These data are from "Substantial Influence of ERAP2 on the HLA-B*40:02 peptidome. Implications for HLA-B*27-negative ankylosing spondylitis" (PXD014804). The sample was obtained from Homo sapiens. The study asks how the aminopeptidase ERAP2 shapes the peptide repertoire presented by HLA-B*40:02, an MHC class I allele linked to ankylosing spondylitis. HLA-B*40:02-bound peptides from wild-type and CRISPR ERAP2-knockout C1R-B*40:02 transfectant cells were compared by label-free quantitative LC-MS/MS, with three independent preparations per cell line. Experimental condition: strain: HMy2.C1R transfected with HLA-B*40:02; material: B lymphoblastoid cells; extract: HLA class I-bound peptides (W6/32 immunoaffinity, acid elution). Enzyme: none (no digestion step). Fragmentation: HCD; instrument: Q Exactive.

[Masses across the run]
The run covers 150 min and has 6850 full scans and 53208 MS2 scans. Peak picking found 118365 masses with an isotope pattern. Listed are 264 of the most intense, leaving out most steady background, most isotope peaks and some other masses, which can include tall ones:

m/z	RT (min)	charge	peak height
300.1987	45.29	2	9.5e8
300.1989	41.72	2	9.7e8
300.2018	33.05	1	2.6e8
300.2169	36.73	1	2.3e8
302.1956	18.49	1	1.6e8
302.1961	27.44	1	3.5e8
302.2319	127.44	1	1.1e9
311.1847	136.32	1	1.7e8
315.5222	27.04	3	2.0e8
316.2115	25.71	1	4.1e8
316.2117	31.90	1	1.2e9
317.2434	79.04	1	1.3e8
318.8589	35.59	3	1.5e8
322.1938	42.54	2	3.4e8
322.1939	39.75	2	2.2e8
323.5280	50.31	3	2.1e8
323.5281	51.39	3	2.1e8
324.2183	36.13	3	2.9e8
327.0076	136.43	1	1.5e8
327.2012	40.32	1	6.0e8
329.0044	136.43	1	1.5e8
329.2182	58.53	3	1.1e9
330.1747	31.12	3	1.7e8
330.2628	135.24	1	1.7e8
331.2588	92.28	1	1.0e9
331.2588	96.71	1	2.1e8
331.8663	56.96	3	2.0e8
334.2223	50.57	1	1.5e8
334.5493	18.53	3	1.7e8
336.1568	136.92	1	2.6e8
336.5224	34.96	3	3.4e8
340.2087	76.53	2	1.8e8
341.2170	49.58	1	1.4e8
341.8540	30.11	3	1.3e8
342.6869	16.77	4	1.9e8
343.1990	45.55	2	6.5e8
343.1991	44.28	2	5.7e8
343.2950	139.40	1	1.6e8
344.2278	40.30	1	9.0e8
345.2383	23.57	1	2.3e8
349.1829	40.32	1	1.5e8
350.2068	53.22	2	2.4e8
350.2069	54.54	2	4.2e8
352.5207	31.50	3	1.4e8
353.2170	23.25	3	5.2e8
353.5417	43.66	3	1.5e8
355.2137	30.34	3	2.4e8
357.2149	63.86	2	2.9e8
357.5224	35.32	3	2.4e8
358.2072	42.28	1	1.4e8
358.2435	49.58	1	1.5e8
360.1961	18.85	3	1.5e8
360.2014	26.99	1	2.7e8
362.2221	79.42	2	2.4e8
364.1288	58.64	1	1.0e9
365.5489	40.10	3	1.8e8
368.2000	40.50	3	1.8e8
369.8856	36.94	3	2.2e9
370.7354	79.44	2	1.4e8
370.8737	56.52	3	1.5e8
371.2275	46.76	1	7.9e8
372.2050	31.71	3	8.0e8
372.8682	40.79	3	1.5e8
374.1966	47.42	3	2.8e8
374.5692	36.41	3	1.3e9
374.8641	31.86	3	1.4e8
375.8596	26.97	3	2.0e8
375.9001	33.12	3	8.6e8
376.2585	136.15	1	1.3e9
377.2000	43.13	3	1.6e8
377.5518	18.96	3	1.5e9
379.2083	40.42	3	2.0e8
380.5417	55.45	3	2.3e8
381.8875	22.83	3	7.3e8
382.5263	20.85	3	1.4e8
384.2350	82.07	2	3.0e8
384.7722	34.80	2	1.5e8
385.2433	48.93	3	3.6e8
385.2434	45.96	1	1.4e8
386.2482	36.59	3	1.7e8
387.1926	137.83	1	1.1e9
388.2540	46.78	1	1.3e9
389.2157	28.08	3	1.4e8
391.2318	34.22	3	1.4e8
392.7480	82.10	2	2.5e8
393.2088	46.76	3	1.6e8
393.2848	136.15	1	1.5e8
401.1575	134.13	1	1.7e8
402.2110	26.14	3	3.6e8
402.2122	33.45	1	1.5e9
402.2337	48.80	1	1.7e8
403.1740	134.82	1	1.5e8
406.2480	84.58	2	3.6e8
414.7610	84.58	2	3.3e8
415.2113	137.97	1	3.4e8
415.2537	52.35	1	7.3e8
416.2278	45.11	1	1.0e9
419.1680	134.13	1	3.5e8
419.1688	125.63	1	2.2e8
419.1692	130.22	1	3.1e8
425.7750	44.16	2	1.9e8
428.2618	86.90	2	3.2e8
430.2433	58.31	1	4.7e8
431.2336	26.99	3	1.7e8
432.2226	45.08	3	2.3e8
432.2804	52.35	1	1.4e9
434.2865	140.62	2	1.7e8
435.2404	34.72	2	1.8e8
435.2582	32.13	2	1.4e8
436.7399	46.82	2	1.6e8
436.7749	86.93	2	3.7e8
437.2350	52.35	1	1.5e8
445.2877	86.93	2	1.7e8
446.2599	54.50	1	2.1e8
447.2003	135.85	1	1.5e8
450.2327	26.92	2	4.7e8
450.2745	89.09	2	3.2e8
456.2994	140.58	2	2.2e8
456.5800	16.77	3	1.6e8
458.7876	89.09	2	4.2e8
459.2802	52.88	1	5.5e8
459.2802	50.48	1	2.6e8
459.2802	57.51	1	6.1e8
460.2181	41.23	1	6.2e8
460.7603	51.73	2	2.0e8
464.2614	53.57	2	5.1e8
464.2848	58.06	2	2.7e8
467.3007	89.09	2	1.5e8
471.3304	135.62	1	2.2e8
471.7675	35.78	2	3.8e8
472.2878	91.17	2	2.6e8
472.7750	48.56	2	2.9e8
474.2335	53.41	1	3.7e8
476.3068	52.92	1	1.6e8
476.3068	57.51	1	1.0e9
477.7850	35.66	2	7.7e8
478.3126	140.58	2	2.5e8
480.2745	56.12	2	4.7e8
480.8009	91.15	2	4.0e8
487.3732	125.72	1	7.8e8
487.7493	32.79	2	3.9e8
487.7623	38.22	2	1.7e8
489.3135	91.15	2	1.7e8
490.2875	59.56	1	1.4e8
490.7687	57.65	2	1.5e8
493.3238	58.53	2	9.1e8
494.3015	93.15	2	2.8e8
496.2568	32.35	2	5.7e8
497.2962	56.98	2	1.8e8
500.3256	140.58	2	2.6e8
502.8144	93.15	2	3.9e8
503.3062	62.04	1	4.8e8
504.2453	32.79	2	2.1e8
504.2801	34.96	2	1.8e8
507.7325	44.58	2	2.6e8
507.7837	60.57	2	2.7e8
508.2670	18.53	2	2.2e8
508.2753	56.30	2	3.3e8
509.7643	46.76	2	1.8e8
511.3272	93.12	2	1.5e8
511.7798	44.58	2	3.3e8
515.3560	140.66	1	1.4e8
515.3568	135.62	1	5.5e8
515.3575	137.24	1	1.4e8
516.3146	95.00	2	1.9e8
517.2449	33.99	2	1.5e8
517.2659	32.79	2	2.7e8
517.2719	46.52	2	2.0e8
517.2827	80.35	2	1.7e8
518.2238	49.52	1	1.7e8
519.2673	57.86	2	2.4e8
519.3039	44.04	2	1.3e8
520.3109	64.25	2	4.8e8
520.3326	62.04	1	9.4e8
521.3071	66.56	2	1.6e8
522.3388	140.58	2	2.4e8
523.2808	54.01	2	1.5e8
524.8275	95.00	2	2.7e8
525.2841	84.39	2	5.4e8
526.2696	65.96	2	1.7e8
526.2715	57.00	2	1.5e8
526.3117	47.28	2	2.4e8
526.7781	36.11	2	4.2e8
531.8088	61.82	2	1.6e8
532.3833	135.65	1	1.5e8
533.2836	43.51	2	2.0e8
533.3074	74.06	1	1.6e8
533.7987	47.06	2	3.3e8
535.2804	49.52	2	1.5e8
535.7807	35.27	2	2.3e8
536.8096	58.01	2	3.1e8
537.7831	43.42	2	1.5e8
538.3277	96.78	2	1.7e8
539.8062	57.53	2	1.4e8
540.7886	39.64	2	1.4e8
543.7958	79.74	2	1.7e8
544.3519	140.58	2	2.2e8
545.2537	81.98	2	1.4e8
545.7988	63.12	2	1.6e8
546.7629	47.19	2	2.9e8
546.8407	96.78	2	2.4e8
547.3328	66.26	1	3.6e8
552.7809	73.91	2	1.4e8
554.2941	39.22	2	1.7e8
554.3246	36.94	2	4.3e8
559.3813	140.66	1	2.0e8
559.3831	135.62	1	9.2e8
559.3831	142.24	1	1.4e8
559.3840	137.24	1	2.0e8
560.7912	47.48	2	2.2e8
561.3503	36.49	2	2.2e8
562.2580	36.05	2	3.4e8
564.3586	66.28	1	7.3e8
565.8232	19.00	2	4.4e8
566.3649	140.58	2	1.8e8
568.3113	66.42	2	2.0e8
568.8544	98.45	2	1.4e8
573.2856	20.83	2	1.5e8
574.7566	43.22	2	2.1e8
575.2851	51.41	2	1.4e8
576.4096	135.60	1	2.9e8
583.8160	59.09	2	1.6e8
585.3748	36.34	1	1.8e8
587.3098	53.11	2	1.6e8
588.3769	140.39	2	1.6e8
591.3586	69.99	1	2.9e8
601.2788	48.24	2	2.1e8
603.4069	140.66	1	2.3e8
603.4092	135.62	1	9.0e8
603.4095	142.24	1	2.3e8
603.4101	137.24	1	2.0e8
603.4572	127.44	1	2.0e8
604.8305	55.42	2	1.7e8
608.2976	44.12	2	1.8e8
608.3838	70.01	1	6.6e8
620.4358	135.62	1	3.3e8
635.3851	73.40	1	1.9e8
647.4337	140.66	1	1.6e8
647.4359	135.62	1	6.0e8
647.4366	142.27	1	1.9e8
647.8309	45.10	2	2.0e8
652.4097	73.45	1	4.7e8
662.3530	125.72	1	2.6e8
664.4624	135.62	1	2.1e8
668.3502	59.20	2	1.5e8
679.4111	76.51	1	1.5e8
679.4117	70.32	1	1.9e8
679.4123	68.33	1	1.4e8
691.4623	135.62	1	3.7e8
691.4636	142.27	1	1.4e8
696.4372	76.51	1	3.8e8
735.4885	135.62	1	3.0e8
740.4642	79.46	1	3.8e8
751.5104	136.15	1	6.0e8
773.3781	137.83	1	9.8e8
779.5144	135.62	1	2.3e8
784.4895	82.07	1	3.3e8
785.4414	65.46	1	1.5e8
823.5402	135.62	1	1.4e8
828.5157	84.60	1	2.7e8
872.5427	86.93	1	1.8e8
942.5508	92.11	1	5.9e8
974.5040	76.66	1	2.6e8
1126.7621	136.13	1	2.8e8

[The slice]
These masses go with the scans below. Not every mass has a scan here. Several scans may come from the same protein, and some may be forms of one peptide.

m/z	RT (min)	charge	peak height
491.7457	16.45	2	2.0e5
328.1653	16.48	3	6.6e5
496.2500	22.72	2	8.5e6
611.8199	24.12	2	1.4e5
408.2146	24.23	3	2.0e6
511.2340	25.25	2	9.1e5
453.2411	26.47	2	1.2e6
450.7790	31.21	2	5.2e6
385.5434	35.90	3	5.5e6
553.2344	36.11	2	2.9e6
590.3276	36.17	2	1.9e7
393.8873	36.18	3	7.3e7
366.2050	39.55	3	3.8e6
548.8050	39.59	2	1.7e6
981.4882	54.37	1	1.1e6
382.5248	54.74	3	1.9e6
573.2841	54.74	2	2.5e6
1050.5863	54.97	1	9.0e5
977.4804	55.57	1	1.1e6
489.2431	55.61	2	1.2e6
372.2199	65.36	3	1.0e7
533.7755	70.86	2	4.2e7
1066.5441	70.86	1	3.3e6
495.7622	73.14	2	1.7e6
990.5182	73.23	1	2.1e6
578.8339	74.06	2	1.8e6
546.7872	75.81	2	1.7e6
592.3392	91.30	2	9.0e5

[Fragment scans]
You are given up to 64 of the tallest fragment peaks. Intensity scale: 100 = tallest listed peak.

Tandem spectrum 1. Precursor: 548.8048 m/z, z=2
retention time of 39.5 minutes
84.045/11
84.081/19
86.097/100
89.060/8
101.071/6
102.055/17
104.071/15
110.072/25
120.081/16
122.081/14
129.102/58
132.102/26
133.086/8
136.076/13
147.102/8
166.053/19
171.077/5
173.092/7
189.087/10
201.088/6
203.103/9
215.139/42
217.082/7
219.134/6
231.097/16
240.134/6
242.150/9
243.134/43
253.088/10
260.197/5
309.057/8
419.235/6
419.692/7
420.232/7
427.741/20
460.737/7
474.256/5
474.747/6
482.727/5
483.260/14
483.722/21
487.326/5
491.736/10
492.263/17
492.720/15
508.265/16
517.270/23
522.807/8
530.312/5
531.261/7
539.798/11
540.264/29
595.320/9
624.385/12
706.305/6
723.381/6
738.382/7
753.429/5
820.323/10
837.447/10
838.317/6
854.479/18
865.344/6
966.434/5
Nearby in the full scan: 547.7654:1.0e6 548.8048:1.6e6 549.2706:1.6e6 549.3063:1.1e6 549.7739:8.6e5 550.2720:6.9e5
What each peak is: 132.10 = y1+ +L, 487.33 = y4+ +KVQ, 624.39 = y5+ +H, 753.43 = y6+ +E, 854.48 = y7+ +T, 427.74 = y7++, 492.26 = y8++ +E, 243.13 = b2+ +LE, 738.38 = b6+, 837.45 = b7+ +V, 483.26 = b8++ +Q, 242.15 = y2-H2O+, 474.26 = b8-H2O++, 474.75 = b8-NH3++, 215.14 = a2+, 539.80 = prec-H2O++, 203.10 = internal-ET-CO, 231.10 = internal-ET, 84.05 = immonium E-H2O, 84.08 = immonium K-NH3, 86.10 = immonium L/I, 101.07 = immonium Q, 102.06 = immonium E, 110.07 = immonium H
Peptide call: LETEHKVQL
Assignment confidence: 99%
Alternative assignments: n/a
Source protein: Pericentrin (PCNT, O95613)

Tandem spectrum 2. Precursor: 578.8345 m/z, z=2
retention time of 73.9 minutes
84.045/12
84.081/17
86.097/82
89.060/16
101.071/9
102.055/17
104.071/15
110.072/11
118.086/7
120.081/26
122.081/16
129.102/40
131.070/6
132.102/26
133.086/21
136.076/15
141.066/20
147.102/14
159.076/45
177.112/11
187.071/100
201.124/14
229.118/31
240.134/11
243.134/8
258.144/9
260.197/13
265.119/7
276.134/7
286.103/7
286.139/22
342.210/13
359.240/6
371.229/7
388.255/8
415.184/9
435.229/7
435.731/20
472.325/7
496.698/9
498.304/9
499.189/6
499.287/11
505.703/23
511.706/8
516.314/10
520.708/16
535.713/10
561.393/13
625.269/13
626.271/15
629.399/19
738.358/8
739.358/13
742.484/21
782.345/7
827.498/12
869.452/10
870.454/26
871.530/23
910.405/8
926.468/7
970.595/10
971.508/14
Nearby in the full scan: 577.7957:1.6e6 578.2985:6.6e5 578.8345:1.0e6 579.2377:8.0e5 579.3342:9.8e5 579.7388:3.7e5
What each peak is: 132.10 = y1+ +L, 260.20 = y2+ +K, 388.26 = y3+ +Q, 516.31 = y4+ +Q, 629.40 = y5+ +L, 742.48 = y6+ +L, 871.53 = y7+ +E, 970.60 = y8+ +V, 187.07 = b2+ +GE, 286.14 = b3+ +V, 415.18 = b4+ +E, 371.23 = y3-NH3+, 498.30 = y4-H2O+, 499.29 = y4-NH3+, 159.08 = a2+, 258.14 = a3+, 84.05 = immonium E-H2O, 84.08 = immonium K-NH3, 86.10 = immonium L/I, 101.07 = immonium Q, 102.06 = immonium E
Peptide call: GEVELLQQKL
Assignment confidence: 99%
Alternative assignments: n/a
Source protein: Pericentrin (PCNT, O95613)

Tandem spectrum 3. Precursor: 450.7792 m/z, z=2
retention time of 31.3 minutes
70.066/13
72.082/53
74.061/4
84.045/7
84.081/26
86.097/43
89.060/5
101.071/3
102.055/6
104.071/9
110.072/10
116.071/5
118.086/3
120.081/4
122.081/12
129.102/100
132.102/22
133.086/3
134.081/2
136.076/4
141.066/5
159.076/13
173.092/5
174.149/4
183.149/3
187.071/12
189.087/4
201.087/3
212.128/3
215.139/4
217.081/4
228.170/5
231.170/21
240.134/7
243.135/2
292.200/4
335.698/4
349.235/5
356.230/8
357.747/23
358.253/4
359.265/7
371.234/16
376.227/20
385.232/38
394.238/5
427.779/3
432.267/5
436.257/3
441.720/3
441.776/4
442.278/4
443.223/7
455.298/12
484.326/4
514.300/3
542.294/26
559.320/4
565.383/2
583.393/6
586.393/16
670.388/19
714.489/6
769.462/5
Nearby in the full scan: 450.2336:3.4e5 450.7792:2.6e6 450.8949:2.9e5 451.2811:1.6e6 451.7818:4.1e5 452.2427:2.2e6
What each peak is: 132.10 = y1+ +L, 231.17 = y2+ +V, 359.27 = y3+ +K, 586.39 = y6+ +GAV, 714.49 = y7+ +K, 357.75 = y7++, 187.07 = b2+ +GE, 443.22 = b5+ +KGA, 542.29 = b6+ +V, 670.39 = b7+ +K, 335.70 = b7++, 769.46 = b8+ +V, 385.23 = b8++, 349.24 = y7-NH3++, 376.23 = b8-H2O++, 159.08 = a2+, 514.30 = a6+, 441.78 = prec-H2O++, 228.17 = internal-VK, 356.23 = internal-KGAV, 72.08 = immonium V, 84.05 = immonium E-H2O, 84.08 = immonium K-NH3, 86.10 = immonium L/I, 102.06 = immonium E
Peptide call: GEKGAVKVL
Assignment confidence: 99%
Alternative assignments: n/a
Source protein: Protein Tob2 (TOB2, Q14106)

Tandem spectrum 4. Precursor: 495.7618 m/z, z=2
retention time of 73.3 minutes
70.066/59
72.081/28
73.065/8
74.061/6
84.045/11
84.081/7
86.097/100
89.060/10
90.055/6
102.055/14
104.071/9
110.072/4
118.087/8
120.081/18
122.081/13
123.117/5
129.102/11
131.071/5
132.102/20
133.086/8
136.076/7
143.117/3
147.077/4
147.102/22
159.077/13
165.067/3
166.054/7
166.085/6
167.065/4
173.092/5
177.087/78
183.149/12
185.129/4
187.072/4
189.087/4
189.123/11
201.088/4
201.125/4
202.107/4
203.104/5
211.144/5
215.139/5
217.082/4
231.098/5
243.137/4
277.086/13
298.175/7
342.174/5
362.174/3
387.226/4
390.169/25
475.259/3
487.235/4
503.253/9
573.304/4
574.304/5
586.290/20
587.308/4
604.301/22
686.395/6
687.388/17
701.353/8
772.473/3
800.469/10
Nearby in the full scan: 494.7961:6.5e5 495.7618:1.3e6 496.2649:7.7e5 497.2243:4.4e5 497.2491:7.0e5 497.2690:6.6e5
What each peak is: 90.06 = y1+ +A, 177.09 = y2+ +S, 387.23 = y4+ +PI, 277.09 = b2+ +M[+15.9949]E, 390.17 = b3+ +L, 503.25 = b4+ +I, 604.30 = b5+ +T, 701.35 = b6+ +P, 159.08 = y2-H2O+, 586.29 = b5-H2O+, 362.17 = a3+, 475.26 = a4+, 183.15 = internal-PI-CO, 201.13 = internal-IS, 211.14 = internal-PI, 215.14 = internal-IT, 298.18 = internal-PIS, 70.07 = immonium P, 74.06 = immonium T, 84.05 = immonium E-H2O, 86.10 = immonium L/I, 102.06 = immonium E
Peptide call: M[+15.9949]ELITPISA
Assignment confidence: 99%
Alternative assignments: n/a
Source protein: THO complex subunit 5 (THOC5, Q13769)

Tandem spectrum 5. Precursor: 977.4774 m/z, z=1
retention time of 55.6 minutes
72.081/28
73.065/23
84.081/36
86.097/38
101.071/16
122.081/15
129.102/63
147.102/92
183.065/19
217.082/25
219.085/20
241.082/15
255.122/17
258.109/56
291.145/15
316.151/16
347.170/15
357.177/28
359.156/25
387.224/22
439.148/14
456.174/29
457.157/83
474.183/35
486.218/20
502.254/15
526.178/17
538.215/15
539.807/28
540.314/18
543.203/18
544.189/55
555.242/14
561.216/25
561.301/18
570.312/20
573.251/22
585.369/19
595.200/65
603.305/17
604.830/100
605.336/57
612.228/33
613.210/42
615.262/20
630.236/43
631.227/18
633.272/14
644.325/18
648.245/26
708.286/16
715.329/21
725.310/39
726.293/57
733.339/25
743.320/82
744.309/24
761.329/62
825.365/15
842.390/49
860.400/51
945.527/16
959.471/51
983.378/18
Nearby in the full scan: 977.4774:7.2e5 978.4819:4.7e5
What each peak is: 258.11 = b2+ +QE, 359.16 = b3+ +T, 474.18 = b4+ +D, 561.22 = b5+ +S, 648.25 = b6+ +S, 761.33 = b7+ +L, 860.40 = b8+ +V, 456.17 = b4-H2O+, 457.16 = b4-NH3+, 543.20 = b5-H2O+, 544.19 = b5-NH3+, 630.24 = b6-H2O+, 631.23 = b6-NH3+, 743.32 = b7-H2O+, 744.31 = b7-NH3+, 842.39 = b8-H2O+, 101.07 = a1+, 733.34 = a7+, 959.47 = prec-H2O+, 217.08 = internal-TD, 387.22 = internal-SSLV, 72.08 = immonium V, 86.10 = immonium L/I
Peptide call: QETDSSLVV
Assignment confidence: 99%
Alternative assignments: n/a
Source protein: Box C/D snoRNA protein 1 (ZNHIT6, Q9NWK9)

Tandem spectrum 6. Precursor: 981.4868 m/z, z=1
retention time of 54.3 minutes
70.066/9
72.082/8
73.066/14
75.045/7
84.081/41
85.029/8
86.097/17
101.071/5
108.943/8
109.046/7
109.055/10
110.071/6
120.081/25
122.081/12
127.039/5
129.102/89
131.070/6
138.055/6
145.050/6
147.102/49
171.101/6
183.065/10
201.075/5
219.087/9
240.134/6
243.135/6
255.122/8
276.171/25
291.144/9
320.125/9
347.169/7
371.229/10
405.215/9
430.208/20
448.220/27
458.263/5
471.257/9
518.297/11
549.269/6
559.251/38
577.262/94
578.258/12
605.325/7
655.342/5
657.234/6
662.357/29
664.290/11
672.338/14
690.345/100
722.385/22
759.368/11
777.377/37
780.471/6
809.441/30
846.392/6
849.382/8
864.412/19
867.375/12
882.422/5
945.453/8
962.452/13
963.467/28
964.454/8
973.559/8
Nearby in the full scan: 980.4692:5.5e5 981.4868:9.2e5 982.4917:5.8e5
What each peak is: 809.44 = y7+, 320.13 = b3+ +GDF, 448.22 = b4+ +K, 577.26 = b5+ +E, 690.35 = b6+ +I, 777.38 = b7+ +S, 864.41 = b8+ +S, 430.21 = b4-H2O+, 559.25 = b5-H2O+, 672.34 = b6-H2O+, 759.37 = b7-H2O+, 846.39 = b8-H2O+, 549.27 = a5+, 964.45 = prec-NH3+, 243.14 = internal-EI, 276.17 = internal-FK, 371.23 = internal-KEI, 405.22 = internal-FKE, 458.26 = internal-KEIS, 518.30 = internal-FKEI, 72.08 = immonium V, 84.08 = immonium K-NH3, 86.10 = immonium L/I, 120.08 = immonium F
Peptide call: GDFKEISSV
Assignment confidence: 99%
Alternative assignments: n/a
Source protein: Proliferation marker protein Ki-67 (MKI67, P46013)

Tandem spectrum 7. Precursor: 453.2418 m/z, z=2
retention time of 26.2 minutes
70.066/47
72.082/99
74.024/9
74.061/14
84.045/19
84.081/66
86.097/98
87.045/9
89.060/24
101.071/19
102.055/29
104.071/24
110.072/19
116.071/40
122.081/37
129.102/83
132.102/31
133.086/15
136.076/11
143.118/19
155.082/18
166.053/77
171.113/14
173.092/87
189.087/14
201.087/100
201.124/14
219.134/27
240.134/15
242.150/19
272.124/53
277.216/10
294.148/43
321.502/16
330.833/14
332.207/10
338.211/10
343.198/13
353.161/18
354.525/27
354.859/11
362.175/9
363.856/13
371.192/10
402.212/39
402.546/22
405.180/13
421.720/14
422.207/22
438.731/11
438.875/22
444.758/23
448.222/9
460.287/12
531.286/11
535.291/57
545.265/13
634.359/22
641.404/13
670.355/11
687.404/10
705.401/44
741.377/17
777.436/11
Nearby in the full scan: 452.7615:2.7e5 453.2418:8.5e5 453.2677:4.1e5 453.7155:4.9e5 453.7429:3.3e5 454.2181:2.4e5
What each peak is: 166.05 = y1+ +M[+15.9949], 294.15 = y2+ +K, 422.21 = y3+ +Q, 535.29 = y4+ +L, 634.36 = y5+ +V, 705.40 = y6+ +A, 201.09 = b2+ +AE, 272.12 = b3+ +A, 371.19 = b4+ +V, 405.18 = y3-NH3+, 173.09 = a2+, 343.20 = a4+, 143.12 = internal-AV-CO, 171.11 = internal-AV, 242.15 = internal-LQ, 72.08 = immonium V, 84.05 = immonium E-H2O, 84.08 = immonium K-NH3, 86.10 = immonium L/I, 101.07 = immonium Q, 102.06 = immonium E
Peptide call: AEAVLQKM[+15.9949]
Assignment confidence: 99%
Alternative assignments: n/a
Source protein: ATPase family AAA domain-containing protein 2 (ATAD2, Q6PL18)

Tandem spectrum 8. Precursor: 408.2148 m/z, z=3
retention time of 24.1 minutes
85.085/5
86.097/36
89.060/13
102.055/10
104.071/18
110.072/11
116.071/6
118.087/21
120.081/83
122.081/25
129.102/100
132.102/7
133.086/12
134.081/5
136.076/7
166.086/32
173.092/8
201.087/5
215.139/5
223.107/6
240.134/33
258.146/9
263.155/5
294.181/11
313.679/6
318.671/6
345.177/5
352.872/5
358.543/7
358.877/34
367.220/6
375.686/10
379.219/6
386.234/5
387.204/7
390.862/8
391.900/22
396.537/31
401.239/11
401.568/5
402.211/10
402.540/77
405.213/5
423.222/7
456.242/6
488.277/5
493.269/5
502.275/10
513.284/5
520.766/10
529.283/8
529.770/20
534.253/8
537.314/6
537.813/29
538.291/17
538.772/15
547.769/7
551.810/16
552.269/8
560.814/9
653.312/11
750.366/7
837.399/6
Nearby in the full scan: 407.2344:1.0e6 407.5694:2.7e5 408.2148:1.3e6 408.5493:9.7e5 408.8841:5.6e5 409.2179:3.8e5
What each peak is: 166.09 = y1+ +F, 294.18 = y2+ +K, 423.22 = y3+ +E, 552.27 = y4+ +E, 653.31 = y5+ +T, 750.37 = y6+ +P, 375.69 = y6++, 837.40 = y7+ +S, 547.77 = y9++ +EK, 258.15 = b2+ +KE, 386.23 = b3+ +K, 529.28 = b9++, 405.21 = y3-H2O+, 534.25 = y4-H2O+, 538.77 = y9-H2O++, 240.13 = b2-H2O+, 456.24 = b4-NH3+, 520.77 = b9-NH3++, 402.21 = prec-H2O+++, 402.54 = prec-NH3+++, 345.18 = internal-EKS, 102.06 = immonium E, 120.08 = immonium F
Peptide call: KEKSPTEEKF
Assignment confidence: 99%
Alternative assignments: n/a
Source protein: Phosphatidylinositol 4,5-bisphosphate 3-kinase catalytic subunit gamma isoform (PIK3CG, P48736)

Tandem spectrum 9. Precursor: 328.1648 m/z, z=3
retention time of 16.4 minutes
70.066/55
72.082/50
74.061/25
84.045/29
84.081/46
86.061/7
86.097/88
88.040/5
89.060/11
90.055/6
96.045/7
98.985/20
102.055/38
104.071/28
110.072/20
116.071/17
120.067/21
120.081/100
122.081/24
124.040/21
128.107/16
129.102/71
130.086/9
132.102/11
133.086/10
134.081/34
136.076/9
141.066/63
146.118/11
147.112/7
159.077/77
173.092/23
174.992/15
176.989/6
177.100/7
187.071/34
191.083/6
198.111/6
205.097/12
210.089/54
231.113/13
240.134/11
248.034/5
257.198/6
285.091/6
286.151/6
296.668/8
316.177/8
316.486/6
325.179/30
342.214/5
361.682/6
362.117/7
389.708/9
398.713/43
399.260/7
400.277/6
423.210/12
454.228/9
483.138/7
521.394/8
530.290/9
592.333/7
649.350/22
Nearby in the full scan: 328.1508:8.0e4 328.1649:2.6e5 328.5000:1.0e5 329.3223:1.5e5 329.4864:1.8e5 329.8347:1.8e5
What each peak is: 120.07 = y1+ +T, 592.33 = y5+, 296.67 = y5++, 649.35 = y6+ +G, 325.18 = y6++, 398.71 = y7++ +F, 187.07 = b2+ +GE, 102.06 = y1-H2O+, 116.07 = y2-NH3++, 316.18 = y6-H2O++, 389.71 = y7-H2O++, 454.23 = y8-H2O++, 423.21 = b8-H2O++, 159.08 = a2+, 74.06 = immonium T, 84.05 = immonium E-H2O, 84.08 = immonium K-NH3, 120.08 = immonium F
Peptide call: GEFGSEKKT
Assignment confidence: 90%
Alternative assignments: n/a
Source protein: Pericentrin (PCNT, O95613)

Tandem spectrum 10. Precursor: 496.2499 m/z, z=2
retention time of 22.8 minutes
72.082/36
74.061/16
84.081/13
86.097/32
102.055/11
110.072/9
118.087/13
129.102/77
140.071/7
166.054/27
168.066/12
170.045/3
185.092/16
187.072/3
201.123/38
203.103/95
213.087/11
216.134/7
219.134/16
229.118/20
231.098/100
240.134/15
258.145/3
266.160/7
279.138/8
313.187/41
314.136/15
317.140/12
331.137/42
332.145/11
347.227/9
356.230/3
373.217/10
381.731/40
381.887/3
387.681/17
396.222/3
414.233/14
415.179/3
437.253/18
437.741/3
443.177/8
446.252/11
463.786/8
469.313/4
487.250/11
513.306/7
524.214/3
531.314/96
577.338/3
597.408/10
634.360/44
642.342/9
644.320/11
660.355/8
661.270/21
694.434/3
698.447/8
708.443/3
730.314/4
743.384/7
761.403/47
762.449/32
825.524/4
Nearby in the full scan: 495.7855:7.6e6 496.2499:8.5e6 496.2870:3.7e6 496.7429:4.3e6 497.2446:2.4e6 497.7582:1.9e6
What each peak is: 118.09 = y1+ +V, 219.13 = y2+ +T, 347.23 = y3+ +K, 531.31 = y5+ +PS, 266.16 = y5++, 660.36 = y6+ +E, 761.40 = y7+ +T, 231.10 = b2+ +TE, 332.15 = b3+ +T, 201.12 = y2-H2O+, 513.31 = y5-H2O+, 642.34 = y6-H2O+, 213.09 = b2-H2O+, 314.14 = b3-H2O+, 443.18 = b4-H2O+, 74.06 = a1+, 203.10 = a2+, 487.25 = prec-H2O++, 185.09 = internal-PS, 216.13 = internal-SK, 313.19 = internal-PSK, 415.18 = internal-TEPS, 72.08 = immonium V, 84.08 = immonium K-NH3, 102.06 = immonium E
Peptide call: TETEPSKTV
Assignment confidence: 99%
Alternative assignments: n/a
Source protein: Proliferation marker protein Ki-67 (MKI67, P46013)
Probably mixed in: VEKGGKIIM[+15.9949], charge 2, m/z 495.79; its peaks: 166.05 = y1+, 229.12 = b2+, 279.14 = y2+, 414.23 = b4+, 577.34 = y5+, 634.36 = y6+, 762.45 = y7+, 825.52 = b8+

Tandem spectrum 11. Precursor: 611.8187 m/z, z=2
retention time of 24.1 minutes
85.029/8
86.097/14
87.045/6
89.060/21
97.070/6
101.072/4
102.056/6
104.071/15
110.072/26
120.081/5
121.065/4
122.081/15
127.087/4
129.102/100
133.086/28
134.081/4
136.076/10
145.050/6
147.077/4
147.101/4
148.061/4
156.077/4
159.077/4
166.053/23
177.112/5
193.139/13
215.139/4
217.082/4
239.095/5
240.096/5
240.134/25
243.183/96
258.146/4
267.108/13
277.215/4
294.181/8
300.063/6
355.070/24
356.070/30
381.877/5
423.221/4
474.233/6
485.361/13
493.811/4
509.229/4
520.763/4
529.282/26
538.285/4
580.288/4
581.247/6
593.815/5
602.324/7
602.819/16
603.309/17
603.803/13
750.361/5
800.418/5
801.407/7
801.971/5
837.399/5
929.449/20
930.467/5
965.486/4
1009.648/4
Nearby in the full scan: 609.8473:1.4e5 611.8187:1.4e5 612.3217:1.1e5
Same neutral mass as scan 8, in a different charge state and at about the same time. The peaks in common include scan 8's b2+, b9++, y2+, y3+, y6+ and y7+.
What each peak is: 294.18 = y2+ +KF, 423.22 = y3+ +E, 750.36 = y6+ +PTE, 837.40 = y7+ +S, 965.49 = y8+ +K, 258.15 = b2+ +KE, 800.42 = b7+, 929.45 = b8+ +E, 529.28 = b9++ +K, 240.13 = b2-H2O+, 520.76 = b9-NH3++, 602.82 = prec-H2O++, 603.31 = prec-NH3++, 102.06 = immonium E, 120.08 = immonium F
Peptide call: KEKSPTEEKF
Assignment confidence: 99%
Alternative assignments: n/a
Source protein: Phosphatidylinositol 4,5-bisphosphate 3-kinase catalytic subunit gamma isoform (PIK3CG, P48736)

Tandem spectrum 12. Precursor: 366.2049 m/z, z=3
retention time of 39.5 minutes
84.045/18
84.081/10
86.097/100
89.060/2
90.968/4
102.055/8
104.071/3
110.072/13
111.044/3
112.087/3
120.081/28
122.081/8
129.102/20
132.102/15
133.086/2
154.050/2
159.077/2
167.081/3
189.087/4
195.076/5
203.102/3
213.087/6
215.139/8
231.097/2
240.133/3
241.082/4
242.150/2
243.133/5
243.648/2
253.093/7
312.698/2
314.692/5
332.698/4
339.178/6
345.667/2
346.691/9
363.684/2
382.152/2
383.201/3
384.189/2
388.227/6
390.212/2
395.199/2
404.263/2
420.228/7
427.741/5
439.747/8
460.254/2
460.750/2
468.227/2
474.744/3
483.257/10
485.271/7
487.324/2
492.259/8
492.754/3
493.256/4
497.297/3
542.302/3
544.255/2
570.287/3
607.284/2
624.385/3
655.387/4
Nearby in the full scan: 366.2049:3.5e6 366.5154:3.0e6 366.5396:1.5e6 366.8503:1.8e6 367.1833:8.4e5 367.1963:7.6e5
Same neutral mass as scan 1, in a different charge state and at about the same time. Shared peaks include that scan's b2+, b8++, y1+, y4+, y5+, y7++ and y8++.
What each peak is: 132.10 = y1+ +L, 487.32 = y4+ +KVQ, 624.39 = y5+ +H, 312.70 = y5++, 427.74 = y7++ +TE, 492.26 = y8++ +E, 243.13 = b2+ +LE, 483.26 = b8++, 242.15 = y2-H2O+, 474.74 = b8-NH3++, 215.14 = a2+, 203.10 = internal-ET-CO, 213.09 = internal-ET-H2O, 231.10 = internal-ET, 84.05 = immonium E-H2O, 84.08 = immonium K-NH3, 86.10 = immonium L/I, 102.06 = immonium E, 110.07 = immonium H
Peptide call: LETEHKVQL
Assignment confidence: 99%
Alternative assignments: n/a
Source protein: Pericentrin (PCNT, O95613)

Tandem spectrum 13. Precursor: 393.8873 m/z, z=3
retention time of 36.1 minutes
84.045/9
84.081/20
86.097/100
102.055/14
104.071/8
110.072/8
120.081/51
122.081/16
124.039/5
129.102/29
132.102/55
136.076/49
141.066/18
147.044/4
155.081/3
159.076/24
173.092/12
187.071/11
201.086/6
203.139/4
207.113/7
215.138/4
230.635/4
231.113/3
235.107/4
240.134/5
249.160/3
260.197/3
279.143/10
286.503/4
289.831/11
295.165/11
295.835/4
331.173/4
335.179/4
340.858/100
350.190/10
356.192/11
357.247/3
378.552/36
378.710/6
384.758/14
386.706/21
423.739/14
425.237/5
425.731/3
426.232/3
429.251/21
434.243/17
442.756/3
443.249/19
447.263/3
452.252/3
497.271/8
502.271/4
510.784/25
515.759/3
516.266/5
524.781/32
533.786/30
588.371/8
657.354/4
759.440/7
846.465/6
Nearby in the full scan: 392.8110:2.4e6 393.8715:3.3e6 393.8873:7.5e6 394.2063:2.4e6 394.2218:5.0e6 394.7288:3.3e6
What each peak is: 132.10 = y1+ +L, 295.17 = y2+ +Y, 279.14 = b4++, 386.71 = b6++ +SK, 443.25 = b7++ +L, 524.78 = b8++ +Y, 434.24 = b7-H2O++, 516.27 = b8-NH3++, 84.05 = immonium E-H2O, 84.08 = immonium K-NH3, 86.10 = immonium L/I, 102.06 = immonium E, 136.08 = immonium Y
Peptide call: RERDSKLYL
Assignment confidence: 98%
Alternative assignments: n/a
Source protein: Vacuolar ATPase assembly protein VMA12 (VMA12, Q8N511)

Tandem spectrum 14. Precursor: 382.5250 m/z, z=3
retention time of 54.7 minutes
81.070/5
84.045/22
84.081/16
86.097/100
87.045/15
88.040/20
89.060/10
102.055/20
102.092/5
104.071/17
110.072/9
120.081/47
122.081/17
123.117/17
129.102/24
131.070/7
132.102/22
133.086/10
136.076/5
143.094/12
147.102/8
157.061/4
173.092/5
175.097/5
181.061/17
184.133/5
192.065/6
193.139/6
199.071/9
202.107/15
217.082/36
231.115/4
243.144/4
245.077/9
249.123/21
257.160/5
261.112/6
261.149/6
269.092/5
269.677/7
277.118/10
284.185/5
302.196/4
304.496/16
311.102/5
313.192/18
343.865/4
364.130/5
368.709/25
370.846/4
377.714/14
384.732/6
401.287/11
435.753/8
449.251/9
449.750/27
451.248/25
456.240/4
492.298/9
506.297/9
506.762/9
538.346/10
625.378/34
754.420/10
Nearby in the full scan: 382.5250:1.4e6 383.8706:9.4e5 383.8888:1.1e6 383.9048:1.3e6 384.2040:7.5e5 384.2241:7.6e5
What each peak is: 132.10 = y1+ +L, 401.29 = y3+ +RI, 538.35 = y4+ +H, 269.68 = y4++, 625.38 = y5+ +S, 313.19 = y5++, 754.42 = y6+ +E, 377.71 = y6++, 451.25 = y7++ +F, 245.08 = b2+ +DE, 368.71 = y6-H2O++, 506.76 = y8-H2O++, 88.04 = a1+, 217.08 = a2+, 249.12 = internal-EF-CO, 277.12 = internal-EF, 84.05 = immonium E-H2O, 86.10 = immonium L/I, 102.06 = immonium E, 110.07 = immonium H, 120.08 = immonium F
Peptide call: DEFESHRIL
Assignment confidence: 99%
Alternative assignments: n/a
Source protein: AP-4 complex subunit mu-1 (AP4M1, O00189)

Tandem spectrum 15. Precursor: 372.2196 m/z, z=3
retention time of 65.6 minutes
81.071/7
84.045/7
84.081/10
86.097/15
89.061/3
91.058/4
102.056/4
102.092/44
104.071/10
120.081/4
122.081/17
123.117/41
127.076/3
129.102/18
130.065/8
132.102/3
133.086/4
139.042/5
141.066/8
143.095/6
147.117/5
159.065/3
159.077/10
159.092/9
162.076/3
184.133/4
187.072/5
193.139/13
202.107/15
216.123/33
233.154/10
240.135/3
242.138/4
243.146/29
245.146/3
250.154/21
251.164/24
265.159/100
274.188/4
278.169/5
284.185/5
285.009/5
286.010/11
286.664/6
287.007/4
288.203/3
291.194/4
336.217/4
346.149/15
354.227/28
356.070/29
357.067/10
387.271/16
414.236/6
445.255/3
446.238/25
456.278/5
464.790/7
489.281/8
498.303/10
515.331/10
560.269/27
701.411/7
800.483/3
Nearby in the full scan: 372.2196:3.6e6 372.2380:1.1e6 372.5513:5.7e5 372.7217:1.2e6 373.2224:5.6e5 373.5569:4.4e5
What each peak is: 274.19 = y2+ +RV, 387.27 = y3+ +I, 515.33 = y4+ +Q, 701.41 = y5+ +W, 800.48 = y6+ +V, 464.79 = y7++ +K, 187.07 = b2+ +GE, 414.24 = b4+ +KV, 498.30 = y4-NH3+, 456.28 = y7-NH3++, 159.08 = a2+, 84.05 = immonium E-H2O, 84.08 = immonium K-NH3, 86.10 = immonium L/I, 102.06 = immonium E, 159.09 = immonium W
Peptide call: GEKVWQIRV
Assignment confidence: 90%
Alternative assignments: n/a
Source protein: Exosome complex component RRP45 (EXOSC9, Q06265)

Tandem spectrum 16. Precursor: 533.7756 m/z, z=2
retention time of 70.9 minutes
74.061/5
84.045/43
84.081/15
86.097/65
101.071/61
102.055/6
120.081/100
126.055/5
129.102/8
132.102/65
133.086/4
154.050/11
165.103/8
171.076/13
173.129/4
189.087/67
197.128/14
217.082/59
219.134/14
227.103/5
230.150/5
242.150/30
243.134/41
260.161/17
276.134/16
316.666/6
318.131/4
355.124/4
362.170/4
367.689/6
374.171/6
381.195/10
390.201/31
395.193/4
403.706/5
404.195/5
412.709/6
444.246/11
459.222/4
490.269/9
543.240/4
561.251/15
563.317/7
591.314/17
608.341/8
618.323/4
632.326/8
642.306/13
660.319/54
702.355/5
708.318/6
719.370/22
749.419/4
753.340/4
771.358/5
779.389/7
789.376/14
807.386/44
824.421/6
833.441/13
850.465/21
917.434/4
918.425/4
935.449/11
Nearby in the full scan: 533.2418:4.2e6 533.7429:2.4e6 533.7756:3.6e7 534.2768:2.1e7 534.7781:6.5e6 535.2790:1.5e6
What each peak is: 132.10 = y1+ +L, 260.16 = y2+ +Q, 749.42 = y6+, 850.47 = y7+ +T, 217.08 = b2+ +SE, 318.13 = b3+ +T, 561.25 = b5+ +KD, 660.32 = b6+ +V, 807.39 = b7+ +F, 404.20 = b7++, 935.45 = b8+ +Q, 242.15 = y2-H2O+, 243.13 = y2-NH3+, 390.20 = y3-NH3+, 833.44 = y7-NH3+, 543.24 = b5-H2O+, 642.31 = b6-H2O+, 789.38 = b7-H2O+, 395.19 = b7-H2O++, 917.43 = b8-H2O+, 918.43 = b8-NH3+, 459.22 = b8-H2O++, 189.09 = a2+, 632.33 = a6+, 779.39 = a7+, 230.15 = internal-TK, 276.13 = internal-FQ, 362.17 = internal-DVF, 444.25 = internal-TKDV, 490.27 = internal-KDVF, 74.06 = immonium T, 84.05 = immonium E-H2O, 84.08 = immonium K-NH3, 86.10 = immonium L/I, 101.07 = immonium Q, 102.06 = immonium E, 120.08 = immonium F
Peptide call: SETKDVFQL
Assignment confidence: 99%
Alternative assignments: n/a
Source protein: Meiotic nuclear division protein 1 homolog (MND1, Q9BWT6)

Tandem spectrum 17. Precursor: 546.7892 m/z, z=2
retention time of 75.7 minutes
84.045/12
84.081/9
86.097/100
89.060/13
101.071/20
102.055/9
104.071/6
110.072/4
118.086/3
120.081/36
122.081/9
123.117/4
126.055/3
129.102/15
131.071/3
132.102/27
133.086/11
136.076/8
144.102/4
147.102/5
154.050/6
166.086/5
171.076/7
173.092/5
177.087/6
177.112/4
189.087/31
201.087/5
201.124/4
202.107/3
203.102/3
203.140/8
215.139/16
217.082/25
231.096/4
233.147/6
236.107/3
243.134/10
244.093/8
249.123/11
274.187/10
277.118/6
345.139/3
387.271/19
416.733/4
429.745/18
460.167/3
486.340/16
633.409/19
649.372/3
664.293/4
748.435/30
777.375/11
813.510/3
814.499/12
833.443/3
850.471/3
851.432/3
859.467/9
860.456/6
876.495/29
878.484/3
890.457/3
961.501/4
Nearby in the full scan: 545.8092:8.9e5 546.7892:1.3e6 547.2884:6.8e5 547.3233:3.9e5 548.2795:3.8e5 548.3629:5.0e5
What each peak is: 118.09 = y1+ +V, 274.19 = y2+ +R, 387.27 = y3+ +L, 486.34 = y4+ +V, 633.41 = y5+ +F, 748.44 = y6+ +D, 876.50 = y7+ +Q, 217.08 = b2+ +SE, 345.14 = b3+ +Q, 460.17 = b4+ +D, 859.47 = y7-NH3+, 429.75 = y7-H2O++, 189.09 = a2+, 244.09 = internal-QD, 84.05 = immonium E-H2O, 86.10 = immonium L/I, 101.07 = immonium Q, 102.06 = immonium E, 120.08 = immonium F
Peptide call: SEQDFVLRV
Assignment confidence: 99%
Alternative assignments: n/a
Source protein: Phosphatidylinositol 4,5-bisphosphate 3-kinase catalytic subunit gamma isoform (PIK3CG, P48736)

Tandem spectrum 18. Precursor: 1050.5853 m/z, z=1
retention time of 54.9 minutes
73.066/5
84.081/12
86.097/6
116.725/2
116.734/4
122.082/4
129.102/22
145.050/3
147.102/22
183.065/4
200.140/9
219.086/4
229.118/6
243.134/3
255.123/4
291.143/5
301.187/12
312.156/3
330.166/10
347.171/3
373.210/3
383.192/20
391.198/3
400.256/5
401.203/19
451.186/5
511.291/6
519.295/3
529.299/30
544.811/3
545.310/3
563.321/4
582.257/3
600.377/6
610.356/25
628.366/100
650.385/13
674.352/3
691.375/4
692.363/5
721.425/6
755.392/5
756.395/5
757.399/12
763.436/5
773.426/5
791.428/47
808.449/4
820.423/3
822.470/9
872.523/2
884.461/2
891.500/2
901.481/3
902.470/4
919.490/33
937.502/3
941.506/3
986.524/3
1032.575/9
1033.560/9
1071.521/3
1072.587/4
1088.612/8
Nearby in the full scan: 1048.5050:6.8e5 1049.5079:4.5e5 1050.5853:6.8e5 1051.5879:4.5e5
What each peak is: 650.39 = y5+, 721.43 = y6+ +A, 822.47 = y7+ +T, 229.12 = b2+ +VE, 330.17 = b3+ +T, 401.20 = b4+ +A, 529.30 = b5+ +K, 628.37 = b6+ +V, 791.43 = b7+ +Y, 919.49 = b8+ +Q, 383.19 = b4-H2O+, 511.29 = b5-H2O+, 610.36 = b6-H2O+, 773.43 = b7-H2O+, 901.48 = b8-H2O+, 373.21 = a4+, 763.44 = a7+, 1032.58 = prec-H2O+, 1033.56 = prec-NH3+, 200.14 = internal-AK, 301.19 = internal-TAK, 391.20 = internal-VYQ, 400.26 = internal-TAKV, 519.30 = internal-KVYQ, 84.08 = immonium K-NH3, 86.10 = immonium L/I
Peptide call: VETAKVYQL
Assignment confidence: 99%
Alternative assignments: n/a
Source protein: RNA polymerase-associated protein RTF1 homolog (RTF1, Q92541)

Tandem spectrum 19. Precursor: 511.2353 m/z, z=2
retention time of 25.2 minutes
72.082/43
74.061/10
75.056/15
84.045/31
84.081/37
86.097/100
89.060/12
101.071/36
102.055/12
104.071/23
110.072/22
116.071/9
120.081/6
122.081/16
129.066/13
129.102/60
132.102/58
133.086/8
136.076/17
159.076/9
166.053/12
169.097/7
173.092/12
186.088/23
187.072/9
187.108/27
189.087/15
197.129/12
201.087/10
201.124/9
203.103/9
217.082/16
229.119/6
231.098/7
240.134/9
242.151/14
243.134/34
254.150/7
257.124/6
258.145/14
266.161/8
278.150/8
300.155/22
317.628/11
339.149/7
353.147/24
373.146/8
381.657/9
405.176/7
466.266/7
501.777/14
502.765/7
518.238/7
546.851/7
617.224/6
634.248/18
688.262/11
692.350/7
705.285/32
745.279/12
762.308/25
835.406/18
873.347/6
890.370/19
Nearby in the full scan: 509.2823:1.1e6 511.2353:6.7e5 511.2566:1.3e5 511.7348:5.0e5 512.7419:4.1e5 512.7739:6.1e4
What each peak is: 132.10 = y1+ +L, 258.15 = b2+ +KE, 405.18 = b3+ +M[+15.9949], 634.25 = b5+ +DN, 317.63 = b5++, 705.29 = b6+ +A, 353.15 = b6++, 762.31 = b7+ +G, 381.66 = b7++, 890.37 = b8+ +Q, 242.15 = y2-H2O+, 243.13 = y2-NH3+, 300.16 = y3-NH3+, 240.13 = b2-H2O+, 617.22 = b5-NH3+, 688.26 = b6-NH3+, 745.28 = b7-NH3+, 373.15 = b7-NH3++, 873.35 = b8-NH3+, 257.12 = internal-AGQ, 84.05 = immonium E-H2O, 84.08 = immonium K-NH3, 86.10 = immonium L/I, 101.07 = immonium Q, 102.06 = immonium E
Peptide call: KEM[+15.9949]DNAGQL
Assignment confidence: 99%
Alternative assignments: n/a
Source protein: Palmitoyl-protein thioesterase 1 (PPT1, P50897)

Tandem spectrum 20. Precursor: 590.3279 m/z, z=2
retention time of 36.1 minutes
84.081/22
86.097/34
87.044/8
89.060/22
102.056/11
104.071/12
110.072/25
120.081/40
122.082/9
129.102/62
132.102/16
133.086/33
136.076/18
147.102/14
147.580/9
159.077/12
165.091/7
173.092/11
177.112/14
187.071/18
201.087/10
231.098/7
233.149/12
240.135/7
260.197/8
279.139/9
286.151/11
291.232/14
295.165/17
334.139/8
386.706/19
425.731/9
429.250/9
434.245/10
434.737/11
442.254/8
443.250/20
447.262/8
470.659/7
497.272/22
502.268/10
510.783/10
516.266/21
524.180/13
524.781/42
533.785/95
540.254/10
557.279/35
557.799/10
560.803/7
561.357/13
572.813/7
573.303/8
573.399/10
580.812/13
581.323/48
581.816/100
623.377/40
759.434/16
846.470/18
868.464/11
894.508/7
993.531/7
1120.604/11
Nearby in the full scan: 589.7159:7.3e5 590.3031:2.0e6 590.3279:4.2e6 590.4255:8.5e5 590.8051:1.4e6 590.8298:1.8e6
Same neutral mass as scan 13, at another charge and at about the same time. The peaks in common include scan 13's b6++, b7++, b8++, y1+ and y2+.
What each peak is: 132.10 = y1+ +L, 295.17 = y2+ +Y, 623.38 = y5+ +SKL, 894.51 = y7+ +RD, 286.15 = b2+ +RE, 442.25 = b3+ +R, 557.28 = b4+ +D, 386.71 = b6++ +SK, 443.25 = b7++ +L, 524.78 = b8++ +Y, 540.25 = b4-NH3+, 868.46 = b7-NH3+, 434.25 = b7-H2O++, 434.74 = b7-NH3++, 516.27 = b8-NH3++, 581.32 = prec-H2O++, 581.82 = prec-NH3++, 84.08 = immonium K-NH3, 86.10 = immonium L/I, 102.06 = immonium E, 136.08 = immonium Y
Peptide call: RERDSKLYL
Assignment confidence: 99%
Alternative assignments: n/a
Source protein: Vacuolar ATPase assembly protein VMA12 (VMA12, Q8N511)

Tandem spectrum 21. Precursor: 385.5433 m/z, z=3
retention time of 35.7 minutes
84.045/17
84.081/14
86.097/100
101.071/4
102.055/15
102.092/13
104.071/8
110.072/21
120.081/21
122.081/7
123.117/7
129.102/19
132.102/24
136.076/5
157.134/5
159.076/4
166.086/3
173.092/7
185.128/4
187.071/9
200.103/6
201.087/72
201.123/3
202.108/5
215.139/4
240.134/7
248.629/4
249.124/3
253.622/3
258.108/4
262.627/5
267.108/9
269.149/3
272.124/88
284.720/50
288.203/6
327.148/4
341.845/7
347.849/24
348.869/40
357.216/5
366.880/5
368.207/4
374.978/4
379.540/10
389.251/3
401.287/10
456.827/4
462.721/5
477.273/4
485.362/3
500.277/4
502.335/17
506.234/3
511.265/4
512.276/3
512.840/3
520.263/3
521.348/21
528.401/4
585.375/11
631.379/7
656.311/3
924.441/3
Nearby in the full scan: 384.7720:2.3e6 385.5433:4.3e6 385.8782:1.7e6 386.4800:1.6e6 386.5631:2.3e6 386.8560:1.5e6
What each peak is: 132.10 = y1+ +L, 288.20 = y2+ +R, 401.29 = y3+ +L, 502.34 = y4+ +T, 631.38 = y5+ +E, 267.11 = b2+ +HE, 262.63 = b4++ +KE, 327.15 = b5++ +E, 500.28 = y8-H2O++, 506.23 = b4-H2O+, 253.62 = b4-H2O++, 379.54 = prec-H2O+++, 84.05 = immonium E-H2O, 84.08 = immonium K-NH3, 86.10 = immonium L/I, 102.06 = immonium E, 110.07 = immonium H
Peptide call: HEKEETLRL
Assignment confidence: 99%
Alternative assignments: n/a
Source protein: Pericentrin (PCNT, O95613)

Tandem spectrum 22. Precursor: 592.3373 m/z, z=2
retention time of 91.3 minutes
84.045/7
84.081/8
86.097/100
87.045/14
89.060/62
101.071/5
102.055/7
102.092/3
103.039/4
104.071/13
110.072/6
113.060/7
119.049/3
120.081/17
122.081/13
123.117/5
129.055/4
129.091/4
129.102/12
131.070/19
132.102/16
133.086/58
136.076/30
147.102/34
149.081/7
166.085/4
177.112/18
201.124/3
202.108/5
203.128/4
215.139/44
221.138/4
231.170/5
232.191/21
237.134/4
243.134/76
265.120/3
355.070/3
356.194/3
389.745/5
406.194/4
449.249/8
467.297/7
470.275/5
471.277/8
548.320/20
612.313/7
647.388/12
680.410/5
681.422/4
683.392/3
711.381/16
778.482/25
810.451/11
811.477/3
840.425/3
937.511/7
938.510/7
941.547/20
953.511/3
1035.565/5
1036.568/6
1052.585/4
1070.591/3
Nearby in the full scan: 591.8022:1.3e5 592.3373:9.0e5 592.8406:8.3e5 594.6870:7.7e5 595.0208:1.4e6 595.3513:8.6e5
What each peak is: 132.10 = y1+ +L, 231.17 = y2+ +V, 467.30 = y4+ +HV, 681.42 = y6+ +TL, 778.48 = y7+ +P, 389.75 = y7++, 941.55 = y8+ +Y, 471.28 = y8++, 1070.59 = y9+ +E, 243.13 = b2+ +IE, 406.19 = b3+ +Y, 953.51 = b8+, 1052.59 = b9+ +V, 215.14 = a2+, 237.13 = internal-HV, 449.25 = internal-PTLH, 548.32 = internal-PTLHV, 647.39 = internal-PTLHVV, 84.05 = immonium E-H2O, 86.10 = immonium L/I, 102.06 = immonium E, 110.07 = immonium H, 136.08 = immonium Y
Peptide call: IEYPTLHVVL
Assignment confidence: 99%
Alternative assignments: n/a
Source protein: Box C/D snoRNA protein 1 (ZNHIT6, Q9NWK9)

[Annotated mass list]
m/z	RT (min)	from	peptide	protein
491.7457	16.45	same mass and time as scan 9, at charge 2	GEFGSEKKT	PCNT
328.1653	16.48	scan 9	GEFGSEKKT	PCNT
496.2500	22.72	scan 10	TETEPSKTV	MKI67
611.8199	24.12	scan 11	KEKSPTEEKF	PIK3CG
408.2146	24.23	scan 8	KEKSPTEEKF	PIK3CG
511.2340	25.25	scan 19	KEM[+15.9949]DNAGQL	PPT1
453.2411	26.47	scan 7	AEAVLQKM[+15.9949]	ATAD2
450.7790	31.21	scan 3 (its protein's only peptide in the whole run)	GEKGAVKVL	TOB2 (rests on one peptide)
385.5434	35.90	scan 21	HEKEETLRL	PCNT
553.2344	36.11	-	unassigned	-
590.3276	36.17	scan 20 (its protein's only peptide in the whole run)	RERDSKLYL	VMA12 (rests on one peptide)
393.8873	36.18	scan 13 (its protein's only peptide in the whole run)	RERDSKLYL	VMA12 (rests on one peptide)
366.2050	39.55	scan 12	LETEHKVQL	PCNT
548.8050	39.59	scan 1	LETEHKVQL	PCNT
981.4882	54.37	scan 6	GDFKEISSV	MKI67
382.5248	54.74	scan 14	DEFESHRIL	AP4M1
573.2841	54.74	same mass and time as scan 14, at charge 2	DEFESHRIL	AP4M1
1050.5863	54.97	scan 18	VETAKVYQL	RTF1
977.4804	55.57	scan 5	QETDSSLVV	ZNHIT6
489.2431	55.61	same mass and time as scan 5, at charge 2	QETDSSLVV	ZNHIT6
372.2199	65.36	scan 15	GEKVWQIRV	EXOSC9
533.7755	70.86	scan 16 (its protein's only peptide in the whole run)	SETKDVFQL	MND1 (rests on one peptide)
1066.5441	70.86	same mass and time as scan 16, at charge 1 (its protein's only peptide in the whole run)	SETKDVFQL	MND1 (rests on one peptide)
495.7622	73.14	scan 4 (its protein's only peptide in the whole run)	M[+15.9949]ELITPISA	THOC5 (rests on one peptide)
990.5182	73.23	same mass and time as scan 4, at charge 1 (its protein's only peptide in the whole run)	M[+15.9949]ELITPISA	THOC5 (rests on one peptide)
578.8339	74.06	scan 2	GEVELLQQKL	PCNT
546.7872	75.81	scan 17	SEQDFVLRV	PIK3CG
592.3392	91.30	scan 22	IEYPTLHVVL	ZNHIT6

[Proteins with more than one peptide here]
- Scans 1, 2, 9, 12 and 21: 4 peptides of Pericentrin (PCNT, O95613). These scans cover residues 673-681, 1056-1064, 1067-1075 and 1527-1536 of its 3336 residues.
- Scans 5 and 22: 2 peptides of Box C/D snoRNA protein 1 (ZNHIT6, Q9NWK9). These scans cover residues 119-127 and 436-445 of its 470 residues.
- Scans 6 and 10: 2 peptides of Proliferation marker protein Ki-67 (MKI67, P46013). These scans cover residues 201-209 and 861-869 of its 3256 residues.
- Scans 8, 11 and 17: 2 peptides of Phosphatidylinositol 4,5-bisphosphate 3-kinase catalytic subunit gamma isoform (PIK3CG, P48736). These scans cover residues 266-274 and 912-921 of its 1102 residues.